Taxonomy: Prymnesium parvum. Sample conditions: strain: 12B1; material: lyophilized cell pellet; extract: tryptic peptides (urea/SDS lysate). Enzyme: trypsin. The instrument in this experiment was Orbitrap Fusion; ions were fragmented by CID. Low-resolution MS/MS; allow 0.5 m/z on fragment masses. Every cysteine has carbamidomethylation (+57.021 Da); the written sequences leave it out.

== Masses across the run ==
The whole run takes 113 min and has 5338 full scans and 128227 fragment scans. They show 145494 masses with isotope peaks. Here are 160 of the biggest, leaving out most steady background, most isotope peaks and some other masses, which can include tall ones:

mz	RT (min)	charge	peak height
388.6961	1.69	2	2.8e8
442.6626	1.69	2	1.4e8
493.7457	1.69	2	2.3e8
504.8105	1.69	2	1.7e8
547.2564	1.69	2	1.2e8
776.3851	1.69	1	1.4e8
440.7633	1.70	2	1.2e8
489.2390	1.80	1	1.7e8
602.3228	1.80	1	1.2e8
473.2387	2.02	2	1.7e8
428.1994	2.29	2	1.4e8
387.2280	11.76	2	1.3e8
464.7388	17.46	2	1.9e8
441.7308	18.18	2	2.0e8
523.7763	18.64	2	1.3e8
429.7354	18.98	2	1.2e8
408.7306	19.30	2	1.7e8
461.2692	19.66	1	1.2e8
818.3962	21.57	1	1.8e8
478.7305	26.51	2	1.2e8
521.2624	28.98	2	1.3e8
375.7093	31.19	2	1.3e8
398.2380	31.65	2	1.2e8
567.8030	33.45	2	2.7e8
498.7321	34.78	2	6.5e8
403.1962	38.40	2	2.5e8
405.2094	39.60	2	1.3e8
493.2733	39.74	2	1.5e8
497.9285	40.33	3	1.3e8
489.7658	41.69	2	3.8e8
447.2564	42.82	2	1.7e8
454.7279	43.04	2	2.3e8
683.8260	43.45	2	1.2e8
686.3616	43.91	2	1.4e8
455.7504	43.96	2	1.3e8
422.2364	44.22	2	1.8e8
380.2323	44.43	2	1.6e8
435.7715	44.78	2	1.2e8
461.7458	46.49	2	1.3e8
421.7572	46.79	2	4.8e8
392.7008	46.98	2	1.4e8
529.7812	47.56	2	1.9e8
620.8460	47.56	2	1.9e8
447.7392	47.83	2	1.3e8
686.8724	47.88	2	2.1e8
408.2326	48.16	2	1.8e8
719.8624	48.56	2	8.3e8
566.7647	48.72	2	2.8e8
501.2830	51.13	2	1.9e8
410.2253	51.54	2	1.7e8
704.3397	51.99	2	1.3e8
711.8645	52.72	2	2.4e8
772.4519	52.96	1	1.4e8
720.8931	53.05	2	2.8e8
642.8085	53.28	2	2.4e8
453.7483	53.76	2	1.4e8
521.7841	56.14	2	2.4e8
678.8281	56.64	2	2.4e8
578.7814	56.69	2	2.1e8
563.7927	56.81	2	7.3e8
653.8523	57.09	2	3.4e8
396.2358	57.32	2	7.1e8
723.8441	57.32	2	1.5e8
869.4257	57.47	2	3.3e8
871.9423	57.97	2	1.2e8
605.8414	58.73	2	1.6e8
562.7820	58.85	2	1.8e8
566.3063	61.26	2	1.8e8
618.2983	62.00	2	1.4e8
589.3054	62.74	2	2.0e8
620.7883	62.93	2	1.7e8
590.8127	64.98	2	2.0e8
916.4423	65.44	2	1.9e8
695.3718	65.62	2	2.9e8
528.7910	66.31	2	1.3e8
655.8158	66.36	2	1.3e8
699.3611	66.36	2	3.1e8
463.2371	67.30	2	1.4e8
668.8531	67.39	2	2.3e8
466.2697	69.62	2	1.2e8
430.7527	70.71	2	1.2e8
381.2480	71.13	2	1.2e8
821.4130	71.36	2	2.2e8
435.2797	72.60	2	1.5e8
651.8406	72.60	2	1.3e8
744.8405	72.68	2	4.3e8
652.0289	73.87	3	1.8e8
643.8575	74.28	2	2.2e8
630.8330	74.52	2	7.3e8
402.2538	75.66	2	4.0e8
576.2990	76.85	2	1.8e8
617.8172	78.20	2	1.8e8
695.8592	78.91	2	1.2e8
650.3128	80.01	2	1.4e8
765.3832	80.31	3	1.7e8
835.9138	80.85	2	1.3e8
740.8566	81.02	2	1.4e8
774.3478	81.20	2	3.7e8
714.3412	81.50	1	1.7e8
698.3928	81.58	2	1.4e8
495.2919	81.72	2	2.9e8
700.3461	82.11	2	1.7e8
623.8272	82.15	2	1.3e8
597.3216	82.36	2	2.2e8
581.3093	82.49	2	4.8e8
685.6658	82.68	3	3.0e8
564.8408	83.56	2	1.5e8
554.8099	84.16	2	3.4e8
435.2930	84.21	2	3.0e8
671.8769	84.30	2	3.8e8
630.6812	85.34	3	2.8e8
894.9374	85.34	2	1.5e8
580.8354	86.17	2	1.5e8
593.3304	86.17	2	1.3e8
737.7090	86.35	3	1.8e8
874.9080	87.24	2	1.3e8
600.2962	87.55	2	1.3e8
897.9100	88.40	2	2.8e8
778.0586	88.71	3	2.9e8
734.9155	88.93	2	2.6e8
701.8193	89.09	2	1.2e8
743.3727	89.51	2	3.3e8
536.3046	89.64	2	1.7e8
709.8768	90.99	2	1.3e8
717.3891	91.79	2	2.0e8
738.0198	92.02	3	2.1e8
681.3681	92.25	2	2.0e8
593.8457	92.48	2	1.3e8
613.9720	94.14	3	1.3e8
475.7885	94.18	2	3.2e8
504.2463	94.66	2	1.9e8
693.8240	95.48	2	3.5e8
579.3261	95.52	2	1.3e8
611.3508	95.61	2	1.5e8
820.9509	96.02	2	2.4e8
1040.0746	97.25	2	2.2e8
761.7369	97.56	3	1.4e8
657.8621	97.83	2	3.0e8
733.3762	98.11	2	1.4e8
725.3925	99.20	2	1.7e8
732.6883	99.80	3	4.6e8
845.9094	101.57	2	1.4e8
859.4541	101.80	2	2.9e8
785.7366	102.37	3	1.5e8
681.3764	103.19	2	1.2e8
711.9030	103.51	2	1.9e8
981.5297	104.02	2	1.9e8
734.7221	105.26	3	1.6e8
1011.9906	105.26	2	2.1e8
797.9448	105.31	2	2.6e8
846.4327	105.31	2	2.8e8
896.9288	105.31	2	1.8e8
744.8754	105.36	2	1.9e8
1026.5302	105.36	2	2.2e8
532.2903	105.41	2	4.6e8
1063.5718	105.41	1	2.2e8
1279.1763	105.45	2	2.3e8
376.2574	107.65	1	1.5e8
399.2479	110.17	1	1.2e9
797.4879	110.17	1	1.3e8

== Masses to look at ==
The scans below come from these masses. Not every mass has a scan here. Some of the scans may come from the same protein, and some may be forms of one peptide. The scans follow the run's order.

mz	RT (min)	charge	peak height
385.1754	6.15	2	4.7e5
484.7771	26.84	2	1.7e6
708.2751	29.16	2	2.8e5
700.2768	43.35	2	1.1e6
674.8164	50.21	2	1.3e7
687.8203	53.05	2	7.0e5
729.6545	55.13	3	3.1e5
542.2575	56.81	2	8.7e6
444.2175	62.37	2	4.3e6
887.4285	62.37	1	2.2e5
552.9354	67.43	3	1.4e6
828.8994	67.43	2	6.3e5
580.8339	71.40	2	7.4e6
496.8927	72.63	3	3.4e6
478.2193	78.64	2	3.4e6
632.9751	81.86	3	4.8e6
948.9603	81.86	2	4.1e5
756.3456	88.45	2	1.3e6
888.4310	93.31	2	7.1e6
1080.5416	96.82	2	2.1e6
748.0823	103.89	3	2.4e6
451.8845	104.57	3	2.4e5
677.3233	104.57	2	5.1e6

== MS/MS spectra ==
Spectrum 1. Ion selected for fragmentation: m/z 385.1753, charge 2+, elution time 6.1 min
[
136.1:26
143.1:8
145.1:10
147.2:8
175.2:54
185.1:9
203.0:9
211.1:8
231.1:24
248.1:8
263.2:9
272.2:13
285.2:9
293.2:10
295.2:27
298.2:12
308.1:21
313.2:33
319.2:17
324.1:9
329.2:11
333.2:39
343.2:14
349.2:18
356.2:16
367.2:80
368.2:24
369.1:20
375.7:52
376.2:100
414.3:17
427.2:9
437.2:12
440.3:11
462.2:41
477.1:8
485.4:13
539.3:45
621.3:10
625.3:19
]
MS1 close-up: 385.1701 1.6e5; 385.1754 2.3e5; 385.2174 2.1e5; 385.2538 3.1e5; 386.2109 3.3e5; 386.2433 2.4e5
Leading candidate: SGYEGTR
Chance of being right: 0.60
Other contenders: none found
Protein: magnesium chelatase (AB1Y20_016567, A0AB34ICV3), if the peptide is right
Ions assigned: p-H2O 2+ at 376.2 | y1 at 175.2 | y4 at 462.2 | y3 at 333.2 | y5 2+ at 313.2 | Y immonium at 136.1 | b3 at 308.1 | y5 at 625.3 | b4 at 437.2 | b2 at 145.1

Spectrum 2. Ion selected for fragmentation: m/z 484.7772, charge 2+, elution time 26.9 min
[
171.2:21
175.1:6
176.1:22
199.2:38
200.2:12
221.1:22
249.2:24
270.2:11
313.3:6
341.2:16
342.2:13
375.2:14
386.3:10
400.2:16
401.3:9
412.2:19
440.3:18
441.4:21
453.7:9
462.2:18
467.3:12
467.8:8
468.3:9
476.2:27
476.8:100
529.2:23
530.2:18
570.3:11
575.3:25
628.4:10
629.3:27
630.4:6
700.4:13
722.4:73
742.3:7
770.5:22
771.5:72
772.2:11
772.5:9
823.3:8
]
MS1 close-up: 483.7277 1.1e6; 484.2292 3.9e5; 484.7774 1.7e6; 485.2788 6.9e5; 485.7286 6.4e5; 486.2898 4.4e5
Leading candidate: VVAAVEPQR
Chance of being right: 0.99
Other contenders: none found
Protein: magnesium chelatase (AB1Y20_016567, A0AB34ICV3)
Ions assigned: p-NH3 2+ at 476.8 | b2 at 199.2 | y4 at 529.2 | y7 at 770.5 | a2 at 171.2 | b5 at 440.3 | b4 at 341.2 | y3 at 400.2 | b3 at 270.2 | y5 at 628.4 | a4 at 313.3 | y1 at 175.1

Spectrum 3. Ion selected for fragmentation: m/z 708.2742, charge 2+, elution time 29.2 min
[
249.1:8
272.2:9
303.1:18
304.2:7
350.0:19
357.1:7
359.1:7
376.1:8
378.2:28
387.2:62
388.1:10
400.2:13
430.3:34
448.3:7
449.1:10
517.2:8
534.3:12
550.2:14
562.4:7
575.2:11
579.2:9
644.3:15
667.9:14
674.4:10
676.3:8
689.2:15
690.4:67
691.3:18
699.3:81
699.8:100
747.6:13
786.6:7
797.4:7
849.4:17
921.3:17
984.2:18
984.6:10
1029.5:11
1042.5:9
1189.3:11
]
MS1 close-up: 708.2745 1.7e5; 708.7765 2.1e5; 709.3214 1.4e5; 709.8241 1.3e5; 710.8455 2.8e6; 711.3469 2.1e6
Leading candidate: QVGM[Oxidation]CGGCYPDR
Chance of being right: 0.90
Other contenders: none found
Protein: magnesium chelatase (AB1Y20_016567, A0AB34ICV3)
Ions assigned: p-H2O 2+ at 699.8 | y3 at 387.2 | y8 at 984.2 | b8-NH3 at 849.4 | b7-NH3 at 689.2 | y11 2+ at 644.3 | y4 at 550.2 | b9 at 1029.5 | b5-NH3 at 575.2 | y3 M+1 at 388.1 | y2-H2O at 272.2

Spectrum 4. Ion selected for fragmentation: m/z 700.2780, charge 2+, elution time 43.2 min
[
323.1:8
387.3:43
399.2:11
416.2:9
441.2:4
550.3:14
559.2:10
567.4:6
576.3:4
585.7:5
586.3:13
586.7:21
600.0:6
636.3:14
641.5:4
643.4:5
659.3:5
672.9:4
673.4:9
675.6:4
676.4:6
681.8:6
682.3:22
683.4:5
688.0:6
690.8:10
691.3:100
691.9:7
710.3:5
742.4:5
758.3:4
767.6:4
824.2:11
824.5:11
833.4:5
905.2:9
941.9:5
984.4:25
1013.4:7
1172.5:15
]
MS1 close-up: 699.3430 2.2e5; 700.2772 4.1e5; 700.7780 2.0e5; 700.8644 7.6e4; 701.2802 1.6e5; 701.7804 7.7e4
Relative to scan 3, the neutral mass is about 15.99 Da lighter. Recurring here: that scan's y3, y4 and y8. Moved by the same mass, divided by the ion's charge: scan 3's b9 to 1013.4, y11 2+ to 636.3.
Leading candidate: QVGMCGGCYPDR
Chance of being right: 0.99
Other contenders: none found
Protein: magnesium chelatase (AB1Y20_016567, A0AB34ICV3)
Ions assigned: p-H2O 2+ at 691.3 | y3 at 387.3 | y8 at 984.4 | y10 2+ at 586.7 | y10 at 1172.5 | y4 at 550.3 | y11 2+ at 636.3 | y7 at 824.5 | b4-NH3 at 399.2 | b5-NH3 at 559.2 | b4 at 416.2 | b7-NH3 at 673.4 | b9 at 1013.4 | y5 at 710.3 | b8-NH3 at 833.4 | b5 at 576.3

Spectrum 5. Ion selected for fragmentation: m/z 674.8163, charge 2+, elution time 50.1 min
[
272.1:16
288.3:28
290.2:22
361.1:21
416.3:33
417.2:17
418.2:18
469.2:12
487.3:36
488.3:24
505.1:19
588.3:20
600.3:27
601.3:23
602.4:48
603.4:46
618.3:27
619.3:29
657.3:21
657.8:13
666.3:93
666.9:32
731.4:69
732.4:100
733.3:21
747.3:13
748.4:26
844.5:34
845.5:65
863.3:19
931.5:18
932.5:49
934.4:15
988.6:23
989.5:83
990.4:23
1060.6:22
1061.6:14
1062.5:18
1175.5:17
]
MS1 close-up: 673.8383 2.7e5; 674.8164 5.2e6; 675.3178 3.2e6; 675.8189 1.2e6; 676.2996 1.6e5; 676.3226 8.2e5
Leading candidate: SSDAGSLEDAQLR
Chance of being right: 0.99
Other contenders: none found
Protein: magnesium chelatase (AB1Y20_016567, A0AB34ICV3)
Ions assigned: p-H2O 2+ at 666.3 | y6 at 731.4 | y5 at 602.4 | y4 at 487.3 | y7 at 844.5 | y3 at 416.3 | y2 at 288.3 | b7 at 618.3 | b7-H2O at 600.3 | y9 at 988.6 | b3 at 290.2 | b4 at 361.1 | y11 2+ at 588.3 | b6 at 505.1 | y8 at 931.5 | b5 at 418.2 | b3-H2O at 272.1 | b8 at 747.3

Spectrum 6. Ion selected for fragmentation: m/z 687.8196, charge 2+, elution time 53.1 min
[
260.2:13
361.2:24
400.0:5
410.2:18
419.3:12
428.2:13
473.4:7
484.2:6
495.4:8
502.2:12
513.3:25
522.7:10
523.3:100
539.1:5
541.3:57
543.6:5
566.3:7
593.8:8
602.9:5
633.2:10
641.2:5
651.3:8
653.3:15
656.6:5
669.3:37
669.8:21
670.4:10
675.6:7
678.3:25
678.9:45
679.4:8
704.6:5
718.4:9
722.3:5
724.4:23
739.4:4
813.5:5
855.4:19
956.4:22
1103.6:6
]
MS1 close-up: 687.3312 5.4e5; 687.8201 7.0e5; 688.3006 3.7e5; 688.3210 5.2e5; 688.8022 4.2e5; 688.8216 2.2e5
Leading candidate: IGTFTMASM[Oxidation]GQSK
Chance of being right: 0.99
Other contenders: none found
Protein: magnesium chelatase (AB1Y20_016567, A0AB34ICV3)
Ions assigned: p-H2O 2+ at 678.9 | y7 at 724.4 | y9 or b9 at 956.4 | y8 at 855.4 | y6 at 653.3 | y8 2+ at 428.2 | y4 or b4 at 419.3 | b5-H2O at 502.2 | b6-H2O at 633.2 | b6 at 651.3 | y11-H2O 2+ at 593.8 | y5 at 566.3 | y10 at 1103.6 | y11 2+ at 602.9 | b7 at 722.3

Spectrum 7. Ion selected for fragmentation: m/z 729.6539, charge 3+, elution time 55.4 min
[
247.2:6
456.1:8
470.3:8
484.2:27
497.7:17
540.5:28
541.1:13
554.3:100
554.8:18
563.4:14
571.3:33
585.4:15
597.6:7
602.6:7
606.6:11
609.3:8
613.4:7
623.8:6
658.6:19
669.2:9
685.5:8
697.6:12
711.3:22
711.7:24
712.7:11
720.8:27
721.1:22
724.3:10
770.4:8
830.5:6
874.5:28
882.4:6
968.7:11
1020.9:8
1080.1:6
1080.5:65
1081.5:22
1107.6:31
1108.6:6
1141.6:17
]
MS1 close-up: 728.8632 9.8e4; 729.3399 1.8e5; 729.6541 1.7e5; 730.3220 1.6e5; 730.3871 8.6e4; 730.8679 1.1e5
Leading candidate: NM[Oxidation]HALDPQAIPTSAACDCAK
Chance of being right: 0.90
Other contenders: none found
Protein: magnesium chelatase (AB1Y20_016567, A0AB34ICV3)
Ions assigned: b10 2+ at 554.3 | y10 at 1080.5 | b10 at 1107.6 | y10 M+1 at 1081.5 | b9 2+ at 497.7 | y10 2+ at 541.1 | y6 at 724.3 | b4 at 470.3 | b19 2+ at 1020.9 | y11 2+ at 597.6 | b10 M+1 at 1108.6 | y8 at 882.4 | y4 2+ at 247.2 | y12-H2O 2+ at 623.8

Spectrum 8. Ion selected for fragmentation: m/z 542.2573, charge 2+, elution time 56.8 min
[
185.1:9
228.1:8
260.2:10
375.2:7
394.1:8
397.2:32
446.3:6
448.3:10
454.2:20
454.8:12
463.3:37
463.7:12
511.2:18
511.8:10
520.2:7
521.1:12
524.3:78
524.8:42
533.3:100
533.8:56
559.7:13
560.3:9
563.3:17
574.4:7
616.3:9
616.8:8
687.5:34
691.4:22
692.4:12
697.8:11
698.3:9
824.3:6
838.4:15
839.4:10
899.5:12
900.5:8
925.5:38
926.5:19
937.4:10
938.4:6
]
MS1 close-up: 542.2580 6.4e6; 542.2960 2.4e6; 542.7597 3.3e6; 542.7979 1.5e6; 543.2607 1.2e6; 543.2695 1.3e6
Leading candidate: GTSFQDGMLK
Chance of being right: 0.99
Other contenders: none found
Protein: magnesium chelatase (AB1Y20_016567, A0AB34ICV3)
Ions assigned: p-H2O 2+ at 533.3 | y8 at 925.5 | y8 2+ at 463.3 | y6 at 691.4 | y8-H2O 2+ at 454.2 | y8 M+1 at 926.5 | y5 at 563.3 | y7 at 838.4 | b5 at 521.1 | y6 M+1 at 692.4 | b9 at 937.4 | y4 at 448.3 | y2 at 260.2 | y7 M+1 at 839.4 | b3-H2O at 228.1 | b4-H2O at 375.2 | b8 at 824.3 | b9 M+1 at 938.4

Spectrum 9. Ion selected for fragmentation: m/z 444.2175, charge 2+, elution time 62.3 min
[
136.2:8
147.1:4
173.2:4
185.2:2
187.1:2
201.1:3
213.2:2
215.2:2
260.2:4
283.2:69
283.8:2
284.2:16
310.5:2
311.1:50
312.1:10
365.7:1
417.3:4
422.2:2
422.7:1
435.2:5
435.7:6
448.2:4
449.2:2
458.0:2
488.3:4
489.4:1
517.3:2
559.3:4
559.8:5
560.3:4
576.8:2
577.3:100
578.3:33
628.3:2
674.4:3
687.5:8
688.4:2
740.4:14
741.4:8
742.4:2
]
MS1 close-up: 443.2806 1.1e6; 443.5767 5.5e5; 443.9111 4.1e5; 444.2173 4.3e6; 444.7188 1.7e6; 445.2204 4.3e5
Leading candidate: FYEGMLK
Chance of being right: 0.99
Other contenders: none found
Protein: magnesium chelatase (AB1Y20_016567, A0AB34ICV3)
Ions assigned: y5 at 577.3 | a2 at 283.2 | b2 at 311.1 | y5 M+1 at 578.3 | y6 at 740.4 | Y immonium at 136.2 | p-H2O 2+ at 435.2 | y4 at 448.2 | y5-H2O at 559.3 | y2 at 260.2 | y1 at 147.1 | b3-H2O at 422.2

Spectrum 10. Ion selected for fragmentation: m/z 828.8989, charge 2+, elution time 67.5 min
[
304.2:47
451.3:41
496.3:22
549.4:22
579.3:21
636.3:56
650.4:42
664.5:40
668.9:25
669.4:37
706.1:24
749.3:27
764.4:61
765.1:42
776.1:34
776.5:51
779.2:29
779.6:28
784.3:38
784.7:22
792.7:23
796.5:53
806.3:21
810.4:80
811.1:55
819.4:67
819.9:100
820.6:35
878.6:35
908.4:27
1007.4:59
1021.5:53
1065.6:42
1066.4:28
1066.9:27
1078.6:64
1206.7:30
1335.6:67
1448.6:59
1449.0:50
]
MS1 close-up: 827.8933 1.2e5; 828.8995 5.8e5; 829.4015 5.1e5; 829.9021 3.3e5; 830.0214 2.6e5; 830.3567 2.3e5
Leading candidate: HALEQAEELSCTLR
Chance of being right: 0.99
Other contenders: none found
Protein: magnesium chelatase (AB1Y20_016567, A0AB34ICV3)
Ions assigned: p-H2O 2+ at 819.9 | y11 at 1335.6 | y9 at 1078.6 | y8 at 1007.4 | y12 at 1448.6 | y5 at 636.3 | b9 at 1021.5 | b3-H2O at 304.2 | b6 at 650.4 | b4 at 451.3 | y7 at 878.6 | y10 at 1206.7 | b7 at 779.2 | y6 at 749.3 | b8 at 908.4 | y4 at 549.4 | b5 at 579.3

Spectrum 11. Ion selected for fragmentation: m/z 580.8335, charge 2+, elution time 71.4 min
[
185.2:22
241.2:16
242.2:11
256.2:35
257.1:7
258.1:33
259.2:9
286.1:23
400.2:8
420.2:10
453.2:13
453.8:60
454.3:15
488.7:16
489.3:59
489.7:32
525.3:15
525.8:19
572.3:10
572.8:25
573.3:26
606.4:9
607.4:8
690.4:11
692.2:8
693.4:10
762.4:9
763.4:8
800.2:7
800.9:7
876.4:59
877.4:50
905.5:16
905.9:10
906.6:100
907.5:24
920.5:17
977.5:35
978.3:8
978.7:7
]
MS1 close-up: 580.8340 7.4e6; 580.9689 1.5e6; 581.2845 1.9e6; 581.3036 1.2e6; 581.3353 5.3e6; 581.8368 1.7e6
Leading candidate: LAAPTLNVAYK
Chance of being right: 0.90
Other contenders: none found
Protein: magnesium chelatase (AB1Y20_016567, A0AB34ICV3)
Ions assigned: y9 2+ at 489.3 | b3 at 256.2 | b2 at 185.2 | y8 at 905.5 | b5 at 454.3 | y8 2+ at 453.2 | y6-NH3 at 690.4 | b8-H2O at 762.4

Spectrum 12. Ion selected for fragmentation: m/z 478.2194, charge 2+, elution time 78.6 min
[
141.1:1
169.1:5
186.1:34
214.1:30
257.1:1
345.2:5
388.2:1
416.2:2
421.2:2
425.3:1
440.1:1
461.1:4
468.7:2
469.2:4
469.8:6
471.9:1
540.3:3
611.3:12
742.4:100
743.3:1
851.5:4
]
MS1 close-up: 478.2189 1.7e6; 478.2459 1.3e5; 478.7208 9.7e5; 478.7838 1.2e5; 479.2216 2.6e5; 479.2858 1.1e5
Leading candidate: NVMADFMK
Chance of being right: 0.99
Other contenders: none found
Protein: magnesium chelatase (AB1Y20_016567, A0AB34ICV3)
Ions assigned: y6 at 742.4 | a2 at 186.1 | b2 at 214.1 | y5 at 611.3 | b3 at 345.2 | p-H2O 2+ at 469.2 | y4 at 540.3 | b4 at 416.2 | y6 M+1 at 743.3 | y3 at 425.3

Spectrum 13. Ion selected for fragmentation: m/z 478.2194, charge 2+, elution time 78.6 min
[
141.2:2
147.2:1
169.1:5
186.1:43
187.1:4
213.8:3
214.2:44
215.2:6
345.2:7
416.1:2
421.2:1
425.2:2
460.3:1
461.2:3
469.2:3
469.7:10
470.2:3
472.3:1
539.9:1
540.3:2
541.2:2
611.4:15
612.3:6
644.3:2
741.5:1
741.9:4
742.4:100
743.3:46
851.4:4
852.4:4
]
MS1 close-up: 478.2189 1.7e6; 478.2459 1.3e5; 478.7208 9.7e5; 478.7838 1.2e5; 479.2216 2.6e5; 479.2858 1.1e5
The same precursor as scan 12 and at about the same time. Recurring here: that scan's b2, b3, y5 and y6.
Leading candidate: NVMADFMK
Chance of being right: 0.99
Other contenders: none found
Protein: magnesium chelatase (AB1Y20_016567, A0AB34ICV3)
Ions assigned: y6 at 742.4 | y6 M+1 at 743.3 | b2 at 214.2 | a2 at 186.1 | y5 at 611.4 | b3 at 345.2 | y5 M+1 at 612.3 | p-H2O 2+ at 469.2 | y1 at 147.2

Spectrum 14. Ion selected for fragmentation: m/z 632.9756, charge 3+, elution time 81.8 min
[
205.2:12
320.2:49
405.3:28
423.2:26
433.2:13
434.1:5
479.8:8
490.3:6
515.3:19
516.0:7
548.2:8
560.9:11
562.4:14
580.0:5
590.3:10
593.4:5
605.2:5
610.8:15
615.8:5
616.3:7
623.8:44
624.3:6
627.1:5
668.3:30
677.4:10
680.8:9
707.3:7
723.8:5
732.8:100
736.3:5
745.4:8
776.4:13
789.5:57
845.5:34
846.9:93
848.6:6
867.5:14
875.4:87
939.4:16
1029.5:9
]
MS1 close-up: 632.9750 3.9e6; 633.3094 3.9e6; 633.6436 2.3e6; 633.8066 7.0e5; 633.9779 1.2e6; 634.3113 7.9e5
Leading candidate: FGDIEDVYLPADKETGK
Chance of being right: 0.99
Other contenders: none found
Protein: RRM domain-containing protein (AB1Y20_015521, A0AB34JX08)
Ions assigned: y13 2+ or b13 2+ at 732.8 | y15 2+ at 846.9 | y16 2+ at 875.4 | y14 2+ at 789.5 | b3 at 320.2 | y8 at 845.5 | b12 2+ or y12 2+ at 668.3 | a4 at 405.3 | y8 2+ at 423.2 | b8 at 939.4 | b11 2+ or y11 2+ at 610.8 | y5 at 562.4 | b4 at 433.2 | b7 at 776.4 | b2 at 205.2 | y6 or b6 at 677.4 | y9 2+ at 479.8 | p-H2O 3+ at 627.1

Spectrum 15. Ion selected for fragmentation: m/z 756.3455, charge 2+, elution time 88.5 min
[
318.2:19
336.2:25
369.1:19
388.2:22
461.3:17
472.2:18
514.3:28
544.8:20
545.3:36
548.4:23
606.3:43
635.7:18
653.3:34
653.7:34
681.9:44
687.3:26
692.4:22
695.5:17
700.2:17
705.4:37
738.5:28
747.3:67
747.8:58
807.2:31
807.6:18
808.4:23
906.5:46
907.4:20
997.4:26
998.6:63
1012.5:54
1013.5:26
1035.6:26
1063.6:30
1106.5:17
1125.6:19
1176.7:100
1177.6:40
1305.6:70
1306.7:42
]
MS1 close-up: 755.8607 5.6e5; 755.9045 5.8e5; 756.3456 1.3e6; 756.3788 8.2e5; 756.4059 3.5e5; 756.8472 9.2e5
Leading candidate: ELYAEVDDKIEGM
Chance of being right: 0.99
Other contenders: none found
Protein: magnesium chelatase (AB1Y20_016567, A0AB34ICV3)
Ions assigned: b10 at 1176.7 | b11 at 1305.6 | p-H2O 2+ at 747.3 | y8 at 906.5 | b12 2+ at 681.9 | b5 at 606.3 | b11 M+1 at 1306.7 | b10 M+1 at 1177.6 | b6 at 705.4 | b11 2+ at 653.3 | y7 at 807.2 | b9 at 1063.6 | y9 at 1035.6 | y3 at 336.2 | b3-H2O at 388.2 | y6 at 692.4 | y8 M+1 at 907.4 | y10-H2O 2+ at 544.8 | y3-H2O at 318.2 | y10 at 1106.5

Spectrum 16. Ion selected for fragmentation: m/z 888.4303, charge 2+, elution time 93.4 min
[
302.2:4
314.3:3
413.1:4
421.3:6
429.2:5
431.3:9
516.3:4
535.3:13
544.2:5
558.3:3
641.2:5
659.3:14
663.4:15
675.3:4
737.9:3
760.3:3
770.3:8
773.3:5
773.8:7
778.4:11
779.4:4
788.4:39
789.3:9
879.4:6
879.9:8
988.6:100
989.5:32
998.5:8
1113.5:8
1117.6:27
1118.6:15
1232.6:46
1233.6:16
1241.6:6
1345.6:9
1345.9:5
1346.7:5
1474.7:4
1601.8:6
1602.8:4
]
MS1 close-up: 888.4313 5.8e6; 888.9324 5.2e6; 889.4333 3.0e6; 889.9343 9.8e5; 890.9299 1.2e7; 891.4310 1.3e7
Leading candidate: MVAELDEPLDQNFVR
Chance of being right: 0.99
Other contenders: none found
Protein: magnesium chelatase (AB1Y20_016567, A0AB34ICV3)
Ions assigned: y8 at 988.6 | y10 at 1232.6 | b7 at 788.4 | y8 M+1 at 989.5 | y9 at 1117.6 | y10 M+1 at 1233.6 | y5 at 663.4 | y9 M+1 at 1118.6 | b6 at 659.3 | y4 at 535.3 | y6 at 778.4 | b4 at 431.3 | b7 M+1 at 789.3 | y11 at 1345.6 | b10 at 1113.5 | b9 at 998.5 | b7-H2O at 770.3 | y3 at 421.3 | p-H2O 2+ at 879.4 | b14 at 1601.8 | b11 at 1241.6 | y13 2+ at 773.3 | b5 at 544.2 | b6-H2O at 641.2 | b14 M+1 at 1602.8 | b3 at 302.2 | b4-H2O at 413.1 | a5 at 516.3 | y6 M+1 at 779.4 | y12 2+ at 737.9

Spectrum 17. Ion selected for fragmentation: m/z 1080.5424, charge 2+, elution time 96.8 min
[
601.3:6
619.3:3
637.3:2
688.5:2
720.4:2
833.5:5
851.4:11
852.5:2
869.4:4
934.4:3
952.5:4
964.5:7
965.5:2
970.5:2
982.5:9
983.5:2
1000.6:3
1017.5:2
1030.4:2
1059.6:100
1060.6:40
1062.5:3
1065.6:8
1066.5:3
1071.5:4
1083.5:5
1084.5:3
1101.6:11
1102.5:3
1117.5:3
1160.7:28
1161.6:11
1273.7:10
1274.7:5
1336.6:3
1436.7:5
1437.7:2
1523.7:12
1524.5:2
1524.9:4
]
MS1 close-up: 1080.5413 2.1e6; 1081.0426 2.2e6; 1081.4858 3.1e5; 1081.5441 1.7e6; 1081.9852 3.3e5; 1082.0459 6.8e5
Leading candidate: SYATTISYLTPPAENAGLYK
Chance of being right: 0.90
Other contenders: none found
Protein: magnesium chelatase (AB1Y20_016567, A0AB34ICV3)
Ions assigned: y10 at 1059.6 | y10 M+1 at 1060.6 | y11 at 1160.7 | y14 at 1523.7 | b10 at 1101.6 | y11 M+1 at 1161.6 | y12 at 1273.7 | b9-H2O at 982.5 | y13 at 1436.7 | y12 M+1 at 1274.7 | b10-H2O at 1083.5 | b8-H2O at 869.4 | p-H2O 2+ at 1071.5 | b10-H2O M+1 at 1084.5 | b9 at 1000.6 | b6-H2O at 619.3 | b10 M+1 at 1102.5 | y14 M+1 at 1524.5 | y13 M+1 at 1437.7 | b6 at 637.3

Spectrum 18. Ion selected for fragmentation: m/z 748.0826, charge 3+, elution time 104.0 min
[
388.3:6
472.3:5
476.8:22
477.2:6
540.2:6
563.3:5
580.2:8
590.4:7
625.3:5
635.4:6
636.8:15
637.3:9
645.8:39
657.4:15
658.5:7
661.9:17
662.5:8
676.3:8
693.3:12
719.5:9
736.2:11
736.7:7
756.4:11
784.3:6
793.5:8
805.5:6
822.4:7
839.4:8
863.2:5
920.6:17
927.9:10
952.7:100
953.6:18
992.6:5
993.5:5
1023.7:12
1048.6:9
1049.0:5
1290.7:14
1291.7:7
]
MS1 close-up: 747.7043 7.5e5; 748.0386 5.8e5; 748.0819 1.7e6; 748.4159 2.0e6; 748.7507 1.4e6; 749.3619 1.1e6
Leading candidate: EHAPSLGIDPTTAPVVGLVLQK
Chance of being right: 0.90
Other contenders: none found
Protein: magnesium chelatase (AB1Y20_016567, A0AB34ICV3)
Ions assigned: y9 at 952.7 | b13 2+ at 645.8 | y9 2+ at 476.8 | y9 M+1 at 953.6 | y13 2+ at 661.9 | b9 at 920.6 | y6 at 657.4 | b13-H2O 2+ at 636.8 | b13 at 1290.7 | y10 at 1023.7 | y7 at 756.4 | b19 2+ at 927.9 | y14 2+ at 719.5 | b16 2+ at 793.5 | b13 M+1 at 1291.7 | y6 M+1 at 658.5 | y3 at 388.3 | b8 at 805.5 | b6 at 635.4

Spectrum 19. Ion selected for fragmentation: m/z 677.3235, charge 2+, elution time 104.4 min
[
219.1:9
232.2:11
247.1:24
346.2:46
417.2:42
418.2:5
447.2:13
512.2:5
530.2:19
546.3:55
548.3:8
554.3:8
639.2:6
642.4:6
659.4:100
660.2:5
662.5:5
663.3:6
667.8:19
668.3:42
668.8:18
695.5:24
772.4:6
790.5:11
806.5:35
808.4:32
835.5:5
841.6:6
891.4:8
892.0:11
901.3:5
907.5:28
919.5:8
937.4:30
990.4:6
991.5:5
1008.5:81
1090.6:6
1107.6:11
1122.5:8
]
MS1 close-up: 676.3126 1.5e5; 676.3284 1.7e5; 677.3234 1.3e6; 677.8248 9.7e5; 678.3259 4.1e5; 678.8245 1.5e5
Leading candidate: DMVTTFLEANGR
Chance of being right: 0.99
Other contenders: none found
Protein: magnesium chelatase (AB1Y20_016567, A0AB34ICV3)
Ions assigned: y6 at 659.4 | y9 at 1008.5 | y5 at 546.3 | y3 or b3 at 346.2 | y4 at 417.2 | p-H2O 2+ at 668.3 | y7 at 806.5 | b7 at 808.4 | b8 at 937.4 | y8 at 907.5 | b2 at 247.1 | b6 at 695.5 | b5-H2O at 530.2 | b4 at 447.2 | b7-H2O at 790.5 | y10 at 1107.6 | y2 at 232.2 | a2 at 219.1 | b10 at 1122.5 | y10 2+ at 554.3 | b8-H2O at 919.5 | b5 at 548.3 | y6-NH3 at 642.4 | y10-NH3 at 1090.6 | y4 M+1 at 418.2 | y6 M+1 at 660.2

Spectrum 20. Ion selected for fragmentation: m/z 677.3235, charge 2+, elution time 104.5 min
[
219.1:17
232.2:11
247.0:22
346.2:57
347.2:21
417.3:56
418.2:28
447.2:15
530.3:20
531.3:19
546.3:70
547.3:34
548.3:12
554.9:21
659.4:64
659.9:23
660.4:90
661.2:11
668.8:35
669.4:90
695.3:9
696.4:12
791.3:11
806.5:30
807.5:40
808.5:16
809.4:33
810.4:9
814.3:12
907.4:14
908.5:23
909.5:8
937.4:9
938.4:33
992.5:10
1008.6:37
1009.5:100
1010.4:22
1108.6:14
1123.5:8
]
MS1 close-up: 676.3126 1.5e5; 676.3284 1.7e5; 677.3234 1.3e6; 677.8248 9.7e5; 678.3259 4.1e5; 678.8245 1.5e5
The same precursor as scan 19 and at about the same time. Recurring here: scan 19's b8, y2, y4, y5, y6, y7, y8 and y9.
Leading candidate: DMVTTFLEANGR
Chance of being right: 0.99
Other contenders: none found
Protein: magnesium chelatase (AB1Y20_016567, A0AB34ICV3)
Ions assigned: y5 at 546.3 | y6 at 659.4 | y3 or b3 at 346.2 | y4 at 417.3 | y9 at 1008.6 | p-H2O 2+ at 668.8 | y7 at 806.5 | b2 at 247.0 | b5-H2O at 530.3 | a2 at 219.1 | b7 at 808.5 | b4 at 447.2 | y8 at 907.4 | b5 at 548.3 | y2 at 232.2 | b8 at 937.4 | b6 at 695.3

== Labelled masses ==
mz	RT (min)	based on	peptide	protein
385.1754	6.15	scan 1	SGYEGTR (uncertain)	magnesium chelatase (A0AB34ICV3), if the peptide is right
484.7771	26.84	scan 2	VVAAVEPQR	magnesium chelatase (A0AB34ICV3)
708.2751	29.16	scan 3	QVGM[Oxidation]CGGCYPDR	magnesium chelatase (A0AB34ICV3)
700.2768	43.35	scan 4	QVGMCGGCYPDR	magnesium chelatase (A0AB34ICV3)
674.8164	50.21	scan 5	SSDAGSLEDAQLR	magnesium chelatase (A0AB34ICV3)
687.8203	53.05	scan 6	IGTFTMASM[Oxidation]GQSK	magnesium chelatase (A0AB34ICV3)
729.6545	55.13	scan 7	NM[Oxidation]HALDPQAIPTSAACDCAK	magnesium chelatase (A0AB34ICV3)
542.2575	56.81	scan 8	GTSFQDGMLK	magnesium chelatase (A0AB34ICV3)
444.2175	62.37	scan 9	FYEGMLK	magnesium chelatase (A0AB34ICV3)
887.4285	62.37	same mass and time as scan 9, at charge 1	FYEGMLK	magnesium chelatase (A0AB34ICV3)
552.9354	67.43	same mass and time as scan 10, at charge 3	HALEQAEELSCTLR	magnesium chelatase (A0AB34ICV3)
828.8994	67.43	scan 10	HALEQAEELSCTLR	magnesium chelatase (A0AB34ICV3)
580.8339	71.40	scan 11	LAAPTLNVAYK	magnesium chelatase (A0AB34ICV3)
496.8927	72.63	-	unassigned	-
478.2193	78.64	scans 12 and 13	NVMADFMK	magnesium chelatase (A0AB34ICV3)
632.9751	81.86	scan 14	FGDIEDVYLPADKETGK	RRM domain-containing protein (A0AB34JX08)
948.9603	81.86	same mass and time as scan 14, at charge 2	FGDIEDVYLPADKETGK	RRM domain-containing protein (A0AB34JX08)
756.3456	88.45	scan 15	ELYAEVDDKIEGM	magnesium chelatase (A0AB34ICV3)
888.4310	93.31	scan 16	MVAELDEPLDQNFVR	magnesium chelatase (A0AB34ICV3)
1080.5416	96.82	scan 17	SYATTISYLTPPAENAGLYK	magnesium chelatase (A0AB34ICV3)
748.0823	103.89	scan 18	EHAPSLGIDPTTAPVVGLVLQK	magnesium chelatase (A0AB34ICV3)
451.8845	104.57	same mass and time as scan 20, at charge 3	DMVTTFLEANGR	magnesium chelatase (A0AB34ICV3)
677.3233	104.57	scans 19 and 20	DMVTTFLEANGR	magnesium chelatase (A0AB34ICV3)

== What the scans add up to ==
- Scans 2, 3, 4, 5, 6, 7, 8, 9, 10, 11, 12, 13, 15, 16, 17, 18, 19 and 20: 15 peptides of magnesium chelatase (AB1Y20_016567, A0AB34ICV3). These scans cover residues 165-173, 194-214, 220-229, 326-347, 581-591, 696-707, 733-752, 883-895, 1010-1029, 1130-1144, 1146-1159, 1299-1305, 1363-1374 and 1389-1401 of its 1401 residues. Scan 1 may belong here too.